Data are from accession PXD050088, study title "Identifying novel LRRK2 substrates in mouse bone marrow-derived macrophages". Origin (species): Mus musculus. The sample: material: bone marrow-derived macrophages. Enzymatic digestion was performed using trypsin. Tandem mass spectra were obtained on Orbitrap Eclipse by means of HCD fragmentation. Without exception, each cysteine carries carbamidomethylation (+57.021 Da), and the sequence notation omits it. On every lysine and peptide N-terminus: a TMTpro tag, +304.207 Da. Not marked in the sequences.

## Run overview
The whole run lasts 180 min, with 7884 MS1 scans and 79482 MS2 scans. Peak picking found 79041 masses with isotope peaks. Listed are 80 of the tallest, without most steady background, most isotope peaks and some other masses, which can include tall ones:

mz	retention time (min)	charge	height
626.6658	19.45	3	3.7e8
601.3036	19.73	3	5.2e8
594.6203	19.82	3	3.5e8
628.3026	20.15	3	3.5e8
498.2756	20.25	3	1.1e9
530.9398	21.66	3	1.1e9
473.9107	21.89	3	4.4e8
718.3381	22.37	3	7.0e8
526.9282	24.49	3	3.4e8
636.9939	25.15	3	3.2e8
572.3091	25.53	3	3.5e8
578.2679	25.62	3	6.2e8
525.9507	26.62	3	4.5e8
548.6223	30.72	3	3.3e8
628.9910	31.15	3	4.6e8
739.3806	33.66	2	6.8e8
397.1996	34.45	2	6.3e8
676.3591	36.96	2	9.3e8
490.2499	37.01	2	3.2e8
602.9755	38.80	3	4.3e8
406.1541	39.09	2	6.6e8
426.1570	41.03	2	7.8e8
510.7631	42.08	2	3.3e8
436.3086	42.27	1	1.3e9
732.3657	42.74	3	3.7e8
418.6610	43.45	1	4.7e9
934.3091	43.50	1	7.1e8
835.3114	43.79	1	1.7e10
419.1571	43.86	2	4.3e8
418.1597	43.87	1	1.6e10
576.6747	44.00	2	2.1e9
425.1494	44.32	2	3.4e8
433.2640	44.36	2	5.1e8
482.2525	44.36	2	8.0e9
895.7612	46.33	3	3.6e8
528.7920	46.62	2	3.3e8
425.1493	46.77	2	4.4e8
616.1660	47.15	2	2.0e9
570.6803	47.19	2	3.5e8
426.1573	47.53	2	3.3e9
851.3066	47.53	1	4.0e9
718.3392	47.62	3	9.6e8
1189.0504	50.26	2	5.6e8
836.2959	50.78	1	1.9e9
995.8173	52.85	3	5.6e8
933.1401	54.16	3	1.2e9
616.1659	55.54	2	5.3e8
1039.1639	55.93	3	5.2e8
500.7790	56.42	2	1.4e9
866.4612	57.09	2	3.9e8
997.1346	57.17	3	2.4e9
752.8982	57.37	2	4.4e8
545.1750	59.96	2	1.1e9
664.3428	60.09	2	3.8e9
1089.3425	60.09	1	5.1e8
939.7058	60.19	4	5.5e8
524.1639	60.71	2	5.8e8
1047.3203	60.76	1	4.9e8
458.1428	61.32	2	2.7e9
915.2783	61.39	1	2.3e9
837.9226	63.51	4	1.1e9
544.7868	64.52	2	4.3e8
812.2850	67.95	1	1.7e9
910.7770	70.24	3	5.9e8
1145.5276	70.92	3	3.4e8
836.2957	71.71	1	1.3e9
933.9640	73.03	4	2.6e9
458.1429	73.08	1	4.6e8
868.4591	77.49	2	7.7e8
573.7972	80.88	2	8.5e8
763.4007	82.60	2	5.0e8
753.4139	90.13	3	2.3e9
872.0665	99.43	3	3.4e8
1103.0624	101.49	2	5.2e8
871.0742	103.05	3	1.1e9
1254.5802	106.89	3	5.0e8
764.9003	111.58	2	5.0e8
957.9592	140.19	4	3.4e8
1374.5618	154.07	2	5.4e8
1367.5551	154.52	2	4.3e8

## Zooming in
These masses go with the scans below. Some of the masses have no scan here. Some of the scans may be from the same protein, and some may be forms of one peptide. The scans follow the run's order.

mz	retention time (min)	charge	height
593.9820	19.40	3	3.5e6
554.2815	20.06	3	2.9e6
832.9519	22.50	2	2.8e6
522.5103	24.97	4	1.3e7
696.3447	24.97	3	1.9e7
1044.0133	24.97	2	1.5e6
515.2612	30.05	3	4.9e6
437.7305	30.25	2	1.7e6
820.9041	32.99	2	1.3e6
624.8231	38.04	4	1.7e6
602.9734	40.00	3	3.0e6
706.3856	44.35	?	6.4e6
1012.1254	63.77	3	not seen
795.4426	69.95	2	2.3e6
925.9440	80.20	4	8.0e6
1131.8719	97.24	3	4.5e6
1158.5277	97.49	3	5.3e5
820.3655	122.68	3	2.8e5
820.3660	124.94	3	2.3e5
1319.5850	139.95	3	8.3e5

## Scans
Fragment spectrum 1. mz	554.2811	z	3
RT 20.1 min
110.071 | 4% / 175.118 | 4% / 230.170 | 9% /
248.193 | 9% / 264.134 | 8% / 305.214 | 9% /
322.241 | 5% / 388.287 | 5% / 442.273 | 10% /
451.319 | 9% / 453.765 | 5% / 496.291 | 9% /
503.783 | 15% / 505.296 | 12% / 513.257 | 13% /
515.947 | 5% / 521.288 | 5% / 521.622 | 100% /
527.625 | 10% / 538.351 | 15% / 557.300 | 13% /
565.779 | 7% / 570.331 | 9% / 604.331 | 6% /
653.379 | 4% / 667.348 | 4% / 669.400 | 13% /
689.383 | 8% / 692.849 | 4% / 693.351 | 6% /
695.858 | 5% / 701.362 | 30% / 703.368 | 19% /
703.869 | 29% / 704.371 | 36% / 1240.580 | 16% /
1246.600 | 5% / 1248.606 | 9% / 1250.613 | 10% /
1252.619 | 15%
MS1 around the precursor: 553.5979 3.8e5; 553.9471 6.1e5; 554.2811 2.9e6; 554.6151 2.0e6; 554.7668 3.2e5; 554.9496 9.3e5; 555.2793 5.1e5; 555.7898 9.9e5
Annotation:
451.32,y1
538.35,y2
653.38,y3
442.27,b1
557.30,b2
503.78,y6-H3PO4²⁺
513.26,b6-H3PO4²⁺
521.62,parent-H3PO4³⁺
110.07,imm(H)
305.21,intact tag
ID: HDS(+79.97)RQDSK [near certain, 99%]

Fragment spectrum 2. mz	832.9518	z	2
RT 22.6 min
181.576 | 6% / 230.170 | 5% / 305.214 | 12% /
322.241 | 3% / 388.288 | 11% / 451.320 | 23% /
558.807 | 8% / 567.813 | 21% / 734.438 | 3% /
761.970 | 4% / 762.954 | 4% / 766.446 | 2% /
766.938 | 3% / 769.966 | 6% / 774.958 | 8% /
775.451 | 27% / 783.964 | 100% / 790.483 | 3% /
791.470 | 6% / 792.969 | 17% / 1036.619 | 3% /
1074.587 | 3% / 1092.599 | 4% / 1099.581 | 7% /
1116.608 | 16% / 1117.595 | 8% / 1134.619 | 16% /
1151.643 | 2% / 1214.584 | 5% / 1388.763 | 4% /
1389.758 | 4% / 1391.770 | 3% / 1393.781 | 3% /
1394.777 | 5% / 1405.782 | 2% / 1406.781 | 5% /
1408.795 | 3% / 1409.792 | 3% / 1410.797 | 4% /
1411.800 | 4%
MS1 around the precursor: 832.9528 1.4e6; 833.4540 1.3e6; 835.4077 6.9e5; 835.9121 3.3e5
Annotation:
451.32,y1
1214.58,b7
734.44,y4-H3PO4
1116.61,b7-H3PO4
558.81,b7-H3PO4²⁺
783.96,parent-H3PO4²⁺
305.21,intact tag
ID: ERSRS(+79.97)VDK [likely, 65%] / ERS(+79.97)RSVDK [long shot, 25%]

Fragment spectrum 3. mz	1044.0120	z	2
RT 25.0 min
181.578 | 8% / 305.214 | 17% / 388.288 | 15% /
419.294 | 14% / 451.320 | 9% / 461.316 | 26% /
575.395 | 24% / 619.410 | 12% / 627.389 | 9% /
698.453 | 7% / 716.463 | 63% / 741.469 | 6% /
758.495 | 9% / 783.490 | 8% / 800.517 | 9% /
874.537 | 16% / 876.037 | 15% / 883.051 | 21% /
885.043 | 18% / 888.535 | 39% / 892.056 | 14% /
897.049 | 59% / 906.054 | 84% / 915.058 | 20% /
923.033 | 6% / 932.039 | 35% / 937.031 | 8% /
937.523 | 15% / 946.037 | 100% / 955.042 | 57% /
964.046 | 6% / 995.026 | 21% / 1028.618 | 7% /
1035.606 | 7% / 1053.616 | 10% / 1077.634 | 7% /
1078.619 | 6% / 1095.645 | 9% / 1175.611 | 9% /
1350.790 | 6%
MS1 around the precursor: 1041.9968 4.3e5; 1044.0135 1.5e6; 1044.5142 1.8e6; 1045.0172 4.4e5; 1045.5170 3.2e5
Annotation:
451.32,y1
619.41,y3
716.46,y4
461.32,b1
698.45,y4-H2O
627.39,b3-H3PO4
783.49,b4-H3PO4
995.03,parent-H3PO4²⁺
305.21,intact tag
ID: RPS(+79.97)RS(+79.97)RS(+79.97)PPAK [very likely, 95%]

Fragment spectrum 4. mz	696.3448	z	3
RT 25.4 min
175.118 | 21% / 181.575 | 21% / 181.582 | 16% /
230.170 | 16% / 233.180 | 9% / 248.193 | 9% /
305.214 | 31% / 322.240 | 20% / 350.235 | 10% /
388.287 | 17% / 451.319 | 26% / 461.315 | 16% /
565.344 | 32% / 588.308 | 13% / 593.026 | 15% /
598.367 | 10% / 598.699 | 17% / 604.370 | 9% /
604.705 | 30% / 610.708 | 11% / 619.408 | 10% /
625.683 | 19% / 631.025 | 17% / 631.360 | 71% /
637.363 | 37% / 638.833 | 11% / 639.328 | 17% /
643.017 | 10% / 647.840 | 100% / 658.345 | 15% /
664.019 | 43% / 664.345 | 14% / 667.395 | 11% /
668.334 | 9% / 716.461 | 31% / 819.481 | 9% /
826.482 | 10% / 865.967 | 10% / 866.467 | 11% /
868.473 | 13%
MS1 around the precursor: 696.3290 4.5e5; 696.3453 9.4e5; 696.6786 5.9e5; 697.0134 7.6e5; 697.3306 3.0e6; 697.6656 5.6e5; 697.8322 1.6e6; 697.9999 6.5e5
Same neutral mass as scan 3, at another charge and at about the same time. Recurring here: that scan's b1, y1, y3 and y4.
Annotation:
451.32,y1
619.41,y3
716.46,y4
461.32,b1
305.21,intact tag
ID: RPS(+79.97)RS(+79.97)RS(+79.97)PPAK [toss-up, 50%]

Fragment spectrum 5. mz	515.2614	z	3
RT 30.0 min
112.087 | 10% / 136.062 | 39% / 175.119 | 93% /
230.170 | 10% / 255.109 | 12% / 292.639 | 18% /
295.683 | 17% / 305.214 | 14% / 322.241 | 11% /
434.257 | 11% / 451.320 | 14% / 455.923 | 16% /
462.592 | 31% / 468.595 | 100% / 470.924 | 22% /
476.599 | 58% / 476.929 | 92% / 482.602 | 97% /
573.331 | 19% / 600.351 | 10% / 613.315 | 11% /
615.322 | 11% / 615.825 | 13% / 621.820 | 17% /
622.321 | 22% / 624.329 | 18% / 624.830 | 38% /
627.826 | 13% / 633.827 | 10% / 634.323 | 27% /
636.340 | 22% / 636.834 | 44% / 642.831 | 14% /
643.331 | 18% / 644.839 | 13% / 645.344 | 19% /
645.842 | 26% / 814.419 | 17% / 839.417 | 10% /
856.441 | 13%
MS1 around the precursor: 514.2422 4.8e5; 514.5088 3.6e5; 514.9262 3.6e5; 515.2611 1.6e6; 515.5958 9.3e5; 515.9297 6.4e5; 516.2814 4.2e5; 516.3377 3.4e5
Annotation:
175.12,y1
434.26,b1
295.68,b2²⁺
627.83,b7²⁺
856.44,y7-H3PO4
573.33,b2-NH3
636.34,b8-H3PO4²⁺
482.60,parent-H3PO4³⁺
112.09,imm(R-NH3)
305.21,intact tag
ID: ERPPS(+79.97)FRDR [toss-up, 60%]

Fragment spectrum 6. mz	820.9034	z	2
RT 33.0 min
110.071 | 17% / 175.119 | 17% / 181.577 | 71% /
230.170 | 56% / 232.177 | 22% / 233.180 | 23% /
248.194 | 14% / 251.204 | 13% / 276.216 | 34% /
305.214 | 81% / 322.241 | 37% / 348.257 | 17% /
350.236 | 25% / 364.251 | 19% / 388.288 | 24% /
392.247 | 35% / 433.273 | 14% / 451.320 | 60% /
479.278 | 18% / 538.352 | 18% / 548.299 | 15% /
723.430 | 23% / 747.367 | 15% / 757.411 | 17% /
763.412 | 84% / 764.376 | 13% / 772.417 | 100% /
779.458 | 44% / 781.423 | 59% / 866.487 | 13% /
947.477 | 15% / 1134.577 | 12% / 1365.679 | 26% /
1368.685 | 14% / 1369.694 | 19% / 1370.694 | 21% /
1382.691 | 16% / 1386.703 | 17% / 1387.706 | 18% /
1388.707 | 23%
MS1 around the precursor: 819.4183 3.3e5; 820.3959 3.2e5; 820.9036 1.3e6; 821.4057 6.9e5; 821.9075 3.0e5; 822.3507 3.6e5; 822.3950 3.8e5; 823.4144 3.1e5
Annotation:
451.32,y1
538.35,y2
779.46,y5
866.49,y6
392.25,b1
479.28,b2
548.30,b3-H3PO4
764.38,b5-H3PO4
364.25,a1
305.21,intact tag
ID: SSS(+79.97)ESPGSSK [very likely, 85%] / SSSES(+79.97)PGSSK [long shot, 10%]

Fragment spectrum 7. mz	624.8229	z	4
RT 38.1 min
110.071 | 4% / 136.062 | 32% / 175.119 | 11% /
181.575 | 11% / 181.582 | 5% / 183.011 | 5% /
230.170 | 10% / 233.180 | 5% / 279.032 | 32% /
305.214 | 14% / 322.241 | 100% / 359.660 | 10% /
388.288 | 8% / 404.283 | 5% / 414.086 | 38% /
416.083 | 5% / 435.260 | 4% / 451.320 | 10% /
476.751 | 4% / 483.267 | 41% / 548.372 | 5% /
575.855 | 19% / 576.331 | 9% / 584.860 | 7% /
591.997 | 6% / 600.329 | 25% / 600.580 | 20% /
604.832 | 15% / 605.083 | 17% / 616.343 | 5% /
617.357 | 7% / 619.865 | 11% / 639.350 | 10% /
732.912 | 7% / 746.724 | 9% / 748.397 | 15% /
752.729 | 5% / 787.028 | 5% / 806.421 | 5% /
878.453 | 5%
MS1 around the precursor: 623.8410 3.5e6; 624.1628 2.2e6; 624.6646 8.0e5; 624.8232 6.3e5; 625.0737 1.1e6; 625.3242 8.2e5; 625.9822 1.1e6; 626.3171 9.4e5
Annotation:
175.12,y1
483.27,y4
404.28,b1
576.33,b3
806.42,b5
619.87,b6²⁺
732.91,b8²⁺
616.34,b11³⁺
600.33,parent-H3PO4⁴⁺
305.21,intact tag
600.58,parent-H3PO4⁴⁺ M+1
ID: VGDTEKPEPERS(+79.97)PPNR [near certain, 98%]

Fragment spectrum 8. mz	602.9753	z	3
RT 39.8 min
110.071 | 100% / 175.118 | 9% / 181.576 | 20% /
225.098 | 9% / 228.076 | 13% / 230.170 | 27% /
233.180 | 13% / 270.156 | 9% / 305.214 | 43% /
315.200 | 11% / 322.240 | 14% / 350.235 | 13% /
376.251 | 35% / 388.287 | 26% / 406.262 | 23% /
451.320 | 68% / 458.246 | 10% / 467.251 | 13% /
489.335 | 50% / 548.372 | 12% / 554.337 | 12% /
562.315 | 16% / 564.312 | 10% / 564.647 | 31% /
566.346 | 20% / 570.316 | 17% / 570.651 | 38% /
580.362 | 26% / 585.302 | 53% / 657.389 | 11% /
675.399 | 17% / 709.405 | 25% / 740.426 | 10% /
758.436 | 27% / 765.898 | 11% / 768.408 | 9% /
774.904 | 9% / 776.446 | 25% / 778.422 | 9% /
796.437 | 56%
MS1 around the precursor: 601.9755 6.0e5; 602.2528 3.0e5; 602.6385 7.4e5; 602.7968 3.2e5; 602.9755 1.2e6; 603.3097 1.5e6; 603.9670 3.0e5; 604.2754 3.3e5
Annotation:
451.32,y1
580.36,y2
709.41,y3
796.44,y4
467.25,y5²⁺
406.26,b1
778.42,y4-H2O
458.25,y5-H2O²⁺
562.32,b3-H3PO4
675.40,b4-H3PO4
776.45,b5-H3PO4
570.32,parent-H3PO4³⁺
225.10,int. HS
110.07,imm(H)
305.21,intact tag
ID: TS(+79.97)SLTHSEEK [toss-up, 55%] / TSS(+79.97)LTHSEEK [toss-up, 40%]

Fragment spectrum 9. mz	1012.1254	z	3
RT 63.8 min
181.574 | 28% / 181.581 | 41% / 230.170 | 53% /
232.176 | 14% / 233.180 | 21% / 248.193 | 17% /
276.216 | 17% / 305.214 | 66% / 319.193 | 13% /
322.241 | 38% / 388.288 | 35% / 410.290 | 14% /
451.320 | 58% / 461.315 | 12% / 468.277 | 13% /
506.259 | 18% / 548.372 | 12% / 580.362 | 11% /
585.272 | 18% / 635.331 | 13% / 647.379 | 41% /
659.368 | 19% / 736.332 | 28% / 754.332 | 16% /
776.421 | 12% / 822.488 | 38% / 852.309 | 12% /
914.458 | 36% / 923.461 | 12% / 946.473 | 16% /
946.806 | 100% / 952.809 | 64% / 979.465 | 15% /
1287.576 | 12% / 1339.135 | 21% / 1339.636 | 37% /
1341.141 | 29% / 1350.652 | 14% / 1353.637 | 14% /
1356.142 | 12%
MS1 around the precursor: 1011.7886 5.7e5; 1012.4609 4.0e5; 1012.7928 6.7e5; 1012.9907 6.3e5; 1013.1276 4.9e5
Annotation:
451.32,y1
410.29,y4²⁺
461.32,b1
647.38,b3
305.21,intact tag
ID: RADS(+79.97)ESEEDEQES(+79.97)EEVRLK picked at isotope +1 [long shot, 20%] / RADSES(+79.97)EEDEQES(+79.97)EEVRLK picked at isotope +1 [long shot, 20%] / RADS(+79.97)ES(+79.97)EEDEQESEEVRLK picked at isotope +1 [long shot, 15%]

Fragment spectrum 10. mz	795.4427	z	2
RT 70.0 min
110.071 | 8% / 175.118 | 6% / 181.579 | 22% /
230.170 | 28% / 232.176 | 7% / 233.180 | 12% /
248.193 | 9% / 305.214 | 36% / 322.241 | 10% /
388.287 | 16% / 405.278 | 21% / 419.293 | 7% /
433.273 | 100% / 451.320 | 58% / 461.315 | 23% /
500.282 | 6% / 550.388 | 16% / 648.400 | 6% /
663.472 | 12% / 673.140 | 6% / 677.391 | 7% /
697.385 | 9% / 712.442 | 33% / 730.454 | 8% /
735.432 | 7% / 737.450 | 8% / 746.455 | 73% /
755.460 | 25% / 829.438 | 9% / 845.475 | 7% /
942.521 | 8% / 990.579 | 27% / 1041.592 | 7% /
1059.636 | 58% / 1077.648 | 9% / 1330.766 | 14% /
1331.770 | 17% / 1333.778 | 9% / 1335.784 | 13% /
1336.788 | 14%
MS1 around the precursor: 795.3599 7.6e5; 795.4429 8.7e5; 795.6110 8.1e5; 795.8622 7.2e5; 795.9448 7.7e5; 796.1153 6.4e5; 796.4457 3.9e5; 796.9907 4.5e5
Annotation:
451.32,y1
550.39,y2
663.47,y3
433.27,b1
1059.64,y7-H3PO4
829.44,b5-H3PO4
942.52,b6-H3PO4
1041.59,b7-H3PO4
405.28,a1
746.46,parent-H3PO4²⁺
305.21,intact tag
ID: QPS(+79.97)TELVK [toss-up, 55%] / QPST(+79.97)ELVK [toss-up, 45%]

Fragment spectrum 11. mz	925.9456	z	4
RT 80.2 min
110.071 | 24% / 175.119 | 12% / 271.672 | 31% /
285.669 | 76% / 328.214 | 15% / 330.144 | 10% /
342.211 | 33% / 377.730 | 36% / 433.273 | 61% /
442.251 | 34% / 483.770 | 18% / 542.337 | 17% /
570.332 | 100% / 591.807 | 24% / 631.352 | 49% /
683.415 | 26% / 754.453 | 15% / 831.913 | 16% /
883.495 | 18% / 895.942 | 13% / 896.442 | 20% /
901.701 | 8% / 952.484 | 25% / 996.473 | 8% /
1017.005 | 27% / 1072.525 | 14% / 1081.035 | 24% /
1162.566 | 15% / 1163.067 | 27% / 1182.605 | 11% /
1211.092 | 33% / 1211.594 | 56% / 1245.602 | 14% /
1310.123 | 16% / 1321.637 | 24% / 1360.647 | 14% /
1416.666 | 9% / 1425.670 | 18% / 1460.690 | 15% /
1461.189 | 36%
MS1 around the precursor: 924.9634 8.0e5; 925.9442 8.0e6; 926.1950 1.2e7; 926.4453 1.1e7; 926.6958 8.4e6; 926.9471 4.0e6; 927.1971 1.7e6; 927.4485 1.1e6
Annotation:
175.12,y1
631.35,y5
996.47,y8
1321.64,y11
831.91,y14²⁺
895.94,y15²⁺
952.48,y16²⁺
1017.01,y17²⁺
1081.04,y18²⁺
1162.57,y19²⁺
1211.09,y20²⁺
433.27,b1
570.33,b2
285.67,b2²⁺
683.42,b3
342.21,b3²⁺
754.45,b4
377.73,b4²⁺
883.50,b5
442.25,b5²⁺
1072.53,y18-NH3²⁺
1245.60,y21-H3PO4²⁺
1310.12,y22-H3PO4²⁺
1360.65,y23-H3PO4²⁺
483.77,b6-H2O²⁺
1182.61,b8-H3PO4
591.81,b8-H3PO4²⁺
1425.67,b21-H2O²⁺
542.34,a2
110.07,imm(H)
896.44,y15²⁺ M+1
1163.07,y19²⁺ M+1
1211.59,y20²⁺ M+1
ID: QHIAETES(+79.97)PYQELQGQRPEVYSDLNTQR [very likely, 90%] / QHIAET(+79.97)ESPYQELQGQRPEVYSDLNTQR [long shot, 10%]

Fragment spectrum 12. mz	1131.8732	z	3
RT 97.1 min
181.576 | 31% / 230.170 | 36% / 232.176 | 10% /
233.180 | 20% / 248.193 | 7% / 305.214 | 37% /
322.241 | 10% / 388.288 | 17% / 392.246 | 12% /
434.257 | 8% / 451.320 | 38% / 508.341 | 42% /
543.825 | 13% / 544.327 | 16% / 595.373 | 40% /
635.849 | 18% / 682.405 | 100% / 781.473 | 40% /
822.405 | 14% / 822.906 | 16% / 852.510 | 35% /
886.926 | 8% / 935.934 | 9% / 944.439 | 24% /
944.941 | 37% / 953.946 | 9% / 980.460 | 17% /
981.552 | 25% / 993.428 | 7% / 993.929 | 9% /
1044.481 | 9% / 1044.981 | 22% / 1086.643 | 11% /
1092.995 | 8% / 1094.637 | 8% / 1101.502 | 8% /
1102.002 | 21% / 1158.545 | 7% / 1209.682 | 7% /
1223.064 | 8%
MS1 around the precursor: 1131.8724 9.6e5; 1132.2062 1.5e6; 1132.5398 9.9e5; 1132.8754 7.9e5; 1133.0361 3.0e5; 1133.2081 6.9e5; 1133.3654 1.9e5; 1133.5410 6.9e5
Annotation:
451.32,y1
508.34,y2
595.37,y3
682.41,y4
781.47,y5
852.51,y6
981.55,y7
1094.64,y8
392.25,b1
1086.64,b4
543.83,b4²⁺
993.43,b11²⁺
635.85,b6-H3PO4²⁺
822.41,b9-H3PO4²⁺
886.93,b10-H3PO4²⁺
944.44,b11-H3PO4²⁺
1044.48,b13-H3PO4²⁺
1101.50,b14-H3PO4²⁺
305.21,intact tag
544.33,b4²⁺ M+1
822.91,b9-H3PO4²⁺ M+1
944.94,b11-H3PO4²⁺ M+1
993.93,b11²⁺ M+1
1044.98,b13-H3PO4²⁺ M+1
1102.00,b14-H3PO4²⁺ M+1
ID: SKFDS(+79.97)DEEDEDAENLEAVSSGK [near certain, 99%]

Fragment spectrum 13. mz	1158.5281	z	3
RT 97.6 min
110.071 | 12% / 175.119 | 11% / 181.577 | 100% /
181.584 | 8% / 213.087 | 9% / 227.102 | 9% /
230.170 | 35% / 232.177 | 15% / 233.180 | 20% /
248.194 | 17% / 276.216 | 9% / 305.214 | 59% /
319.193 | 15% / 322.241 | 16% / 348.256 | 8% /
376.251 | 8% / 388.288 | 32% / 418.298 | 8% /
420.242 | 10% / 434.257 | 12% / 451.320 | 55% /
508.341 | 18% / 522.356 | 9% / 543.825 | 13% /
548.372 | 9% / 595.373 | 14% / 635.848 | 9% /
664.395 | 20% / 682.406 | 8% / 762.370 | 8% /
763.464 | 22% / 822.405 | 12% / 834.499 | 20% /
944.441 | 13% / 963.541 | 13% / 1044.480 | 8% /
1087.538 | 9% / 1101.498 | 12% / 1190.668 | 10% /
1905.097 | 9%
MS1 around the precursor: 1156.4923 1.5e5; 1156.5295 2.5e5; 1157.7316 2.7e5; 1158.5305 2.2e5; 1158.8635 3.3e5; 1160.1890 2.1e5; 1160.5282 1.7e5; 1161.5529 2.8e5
Compared with scan 12, this peptide measures about 79.96 Da heavier. Recurring here: scan 12's b4²⁺, y1, y2 and y3. Moved by the same mass: scan 12's y4 to 762.37.
Annotation:
451.32,y1
508.34,y2
595.37,y3
762.37,y4
543.83,b4²⁺
664.40,y4-H3PO4
763.46,y5-H3PO4
834.50,y6-H3PO4
963.54,y7-H3PO4
1190.67,y9-H3PO4
635.85,b6-H3PO4²⁺
822.41,b9-H3PO4²⁺
944.44,b11-H3PO4²⁺
1101.50,b14-H3PO4²⁺
305.21,intact tag
ID: SKFDS(+79.97)DEEDEDAENLEAVS(+79.97)SGK [very likely, 90%] / S(+79.97)KFDSDEEDEDAENLEAVS(+79.97)SGK [long shot, 5%]

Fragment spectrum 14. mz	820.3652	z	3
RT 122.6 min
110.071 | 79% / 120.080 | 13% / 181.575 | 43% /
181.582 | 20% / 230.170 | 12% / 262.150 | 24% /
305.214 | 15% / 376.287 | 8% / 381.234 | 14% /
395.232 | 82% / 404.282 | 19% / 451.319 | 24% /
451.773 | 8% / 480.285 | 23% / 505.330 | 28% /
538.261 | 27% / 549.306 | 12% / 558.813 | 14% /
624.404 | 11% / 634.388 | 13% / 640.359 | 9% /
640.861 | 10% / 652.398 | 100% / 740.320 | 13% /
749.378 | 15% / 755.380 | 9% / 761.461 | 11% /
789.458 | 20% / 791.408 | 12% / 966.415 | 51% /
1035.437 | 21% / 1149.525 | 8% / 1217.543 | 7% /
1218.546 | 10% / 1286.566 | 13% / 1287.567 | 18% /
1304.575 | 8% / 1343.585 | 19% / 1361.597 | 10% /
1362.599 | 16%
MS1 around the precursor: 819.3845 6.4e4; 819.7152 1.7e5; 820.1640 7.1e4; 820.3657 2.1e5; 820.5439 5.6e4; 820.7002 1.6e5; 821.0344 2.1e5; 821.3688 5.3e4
Annotation:
262.15,y2
538.26,y4
740.32,y6
966.42,y8
404.28,b1
505.33,b2
652.40,b3
789.46,b4
395.23,b4²⁺
451.77,b5²⁺
480.29,b6²⁺
1035.44,y9-H3PO4
634.39,b3-H2O
376.29,a1
624.40,a3
761.46,a4
110.07,imm(H)
120.08,imm(F)
305.21,intact tag
ID: VTFHIGS(+79.97)SIS(+79.97)PESDFESR [toss-up, 60%] / VTFHIGSS(+79.97)IS(+79.97)PESDFESR [toss-up, 40%]

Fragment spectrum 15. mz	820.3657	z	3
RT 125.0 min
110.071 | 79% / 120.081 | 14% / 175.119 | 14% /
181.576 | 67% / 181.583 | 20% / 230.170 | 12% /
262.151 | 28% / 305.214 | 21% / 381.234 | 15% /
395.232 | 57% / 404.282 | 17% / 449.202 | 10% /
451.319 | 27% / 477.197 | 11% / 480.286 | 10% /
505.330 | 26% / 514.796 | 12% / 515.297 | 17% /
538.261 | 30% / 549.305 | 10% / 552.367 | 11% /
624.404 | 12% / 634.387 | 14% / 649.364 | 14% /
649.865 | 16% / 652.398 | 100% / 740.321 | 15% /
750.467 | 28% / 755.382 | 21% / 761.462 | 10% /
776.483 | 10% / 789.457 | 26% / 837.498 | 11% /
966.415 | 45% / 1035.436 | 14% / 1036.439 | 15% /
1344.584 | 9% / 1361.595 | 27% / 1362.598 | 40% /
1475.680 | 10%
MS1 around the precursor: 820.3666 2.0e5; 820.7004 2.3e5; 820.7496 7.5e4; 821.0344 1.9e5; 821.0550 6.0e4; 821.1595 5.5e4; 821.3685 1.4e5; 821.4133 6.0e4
Annotation:
175.12,y1
262.15,y2
538.26,y4
740.32,y6
966.42,y8
404.28,b1
505.33,b2
652.40,b3
789.46,b4
395.23,b4²⁺
480.29,b6²⁺
1035.44,y9-H3PO4
634.39,b3-H2O
514.80,b7-H3PO4²⁺
624.40,a3
761.46,a4
110.07,imm(H)
120.08,imm(F)
305.21,intact tag
1036.44,y9-H3PO4 M+1
ID: VTFHIGS(+79.97)SIS(+79.97)PESDFESR [very likely, 90%]

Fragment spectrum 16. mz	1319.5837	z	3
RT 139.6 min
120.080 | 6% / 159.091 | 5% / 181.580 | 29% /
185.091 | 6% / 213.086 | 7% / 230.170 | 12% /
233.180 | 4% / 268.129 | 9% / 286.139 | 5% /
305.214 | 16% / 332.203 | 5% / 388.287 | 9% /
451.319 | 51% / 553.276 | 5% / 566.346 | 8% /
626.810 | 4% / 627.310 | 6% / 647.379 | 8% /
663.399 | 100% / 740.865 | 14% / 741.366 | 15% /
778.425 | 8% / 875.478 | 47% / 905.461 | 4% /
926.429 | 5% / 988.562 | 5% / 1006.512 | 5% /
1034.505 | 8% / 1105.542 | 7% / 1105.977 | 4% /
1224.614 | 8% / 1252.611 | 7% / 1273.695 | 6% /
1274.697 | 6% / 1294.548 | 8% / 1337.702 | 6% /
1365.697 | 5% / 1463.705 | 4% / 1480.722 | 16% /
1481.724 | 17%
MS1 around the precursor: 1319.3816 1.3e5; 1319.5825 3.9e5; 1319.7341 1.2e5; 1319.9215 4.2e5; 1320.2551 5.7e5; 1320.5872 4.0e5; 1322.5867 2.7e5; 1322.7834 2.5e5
Annotation:
451.32,y1
566.35,y2
663.40,y3
332.20,y3²⁺
778.43,y4
875.48,y5
988.56,y6
1273.70,y9
647.38,b3
905.46,b5
1034.51,b6
1105.54,b7
553.28,b7²⁺
1252.61,b8
626.81,b8²⁺
1365.70,b9
1480.72,b10
740.87,b10²⁺
1463.71,b10-NH3
1006.51,a6
1224.61,a8
1337.70,a9
185.09,int. PS
213.09,int. DP
268.13,int. PST-H2O
286.14,int. PST
120.08,imm(F)
159.09,imm(W)
305.21,intact tag
627.31,b8²⁺ M+1
741.37,b10²⁺ M+1
1274.70,y9 M+1
1481.72,b10 M+1
ID: ARDEEEAFLDWS(+79.97)DEDDGGFDPSTLPDPDK [very likely, 95%]

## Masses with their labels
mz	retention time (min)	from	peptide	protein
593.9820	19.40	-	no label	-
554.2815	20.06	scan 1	HDS(+79.97)RQDSK	Pnisr
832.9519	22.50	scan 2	ERSRS(+79.97)VDK (site uncertain)	Pnisr
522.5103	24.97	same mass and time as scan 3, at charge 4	RPS(+79.97)RS(+79.97)RS(+79.97)PPAK	Pnisr
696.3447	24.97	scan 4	RPS(+79.97)RS(+79.97)RS(+79.97)PPAK (uncertain)	Pnisr, if the peptide is right
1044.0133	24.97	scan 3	RPS(+79.97)RS(+79.97)RS(+79.97)PPAK	Pnisr
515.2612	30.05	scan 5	ERPPS(+79.97)FRDR (uncertain)	Pnisr, if the peptide is right
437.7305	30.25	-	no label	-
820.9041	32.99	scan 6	SSS(+79.97)ESPGSSK (site uncertain)	Pnisr
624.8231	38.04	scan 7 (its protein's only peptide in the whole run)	VGDTEKPEPERS(+79.97)PPNR	Splicing factor C9orf78 homolog (Q3TQI7) (rests on one peptide)
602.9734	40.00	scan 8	TS(+79.97)SLTHSEEK (site uncertain)	Ranbp3
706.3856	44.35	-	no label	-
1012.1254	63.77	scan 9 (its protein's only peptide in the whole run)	RADS(+79.97)ESEEDEQES(+79.97)EEVRLK picked at isotope +1 (only a guess)	Splicing factor C9orf78 homolog (Q3TQI7), if the peptide is right (rests on one peptide)
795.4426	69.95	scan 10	QPS(+79.97)TELVK (site uncertain)	Ddx10
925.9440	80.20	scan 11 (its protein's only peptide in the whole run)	QHIAETES(+79.97)PYQELQGQRPEVYSDLNTQR (site uncertain)	Tyrobp (rests on one peptide)
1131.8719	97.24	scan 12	SKFDS(+79.97)DEEDEDAENLEAVSSGK	Pnisr
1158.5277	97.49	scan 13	SKFDS(+79.97)DEEDEDAENLEAVS(+79.97)SGK (site uncertain)	Pnisr
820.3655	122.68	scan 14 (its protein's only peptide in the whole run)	VTFHIGS(+79.97)SIS(+79.97)PESDFESR (site uncertain)	Fnip2 (rests on one peptide)
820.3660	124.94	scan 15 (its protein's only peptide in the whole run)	VTFHIGS(+79.97)SIS(+79.97)PESDFESR	Fnip2 (rests on one peptide)
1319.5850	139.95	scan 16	ARDEEEAFLDWS(+79.97)DEDDGGFDPSTLPDPDK	Ddx10

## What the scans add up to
- Scans 1, 2, 3, 6, 12 and 13: 5 peptides of Arginine/serine-rich protein PNISR (Pnisr, A2AJT4). These scans cover residues 286-307, 557-567, 668-675, 734-741 and 760-769 of its 805 residues. Scans 4 and 5 may belong here too.
- Scans 10 and 16: 2 peptides of Probable ATP-dependent RNA helicase DDX10 (Ddx10, Q80Y44). These scans cover residues 520-527 and 772-800 of its 875 residues.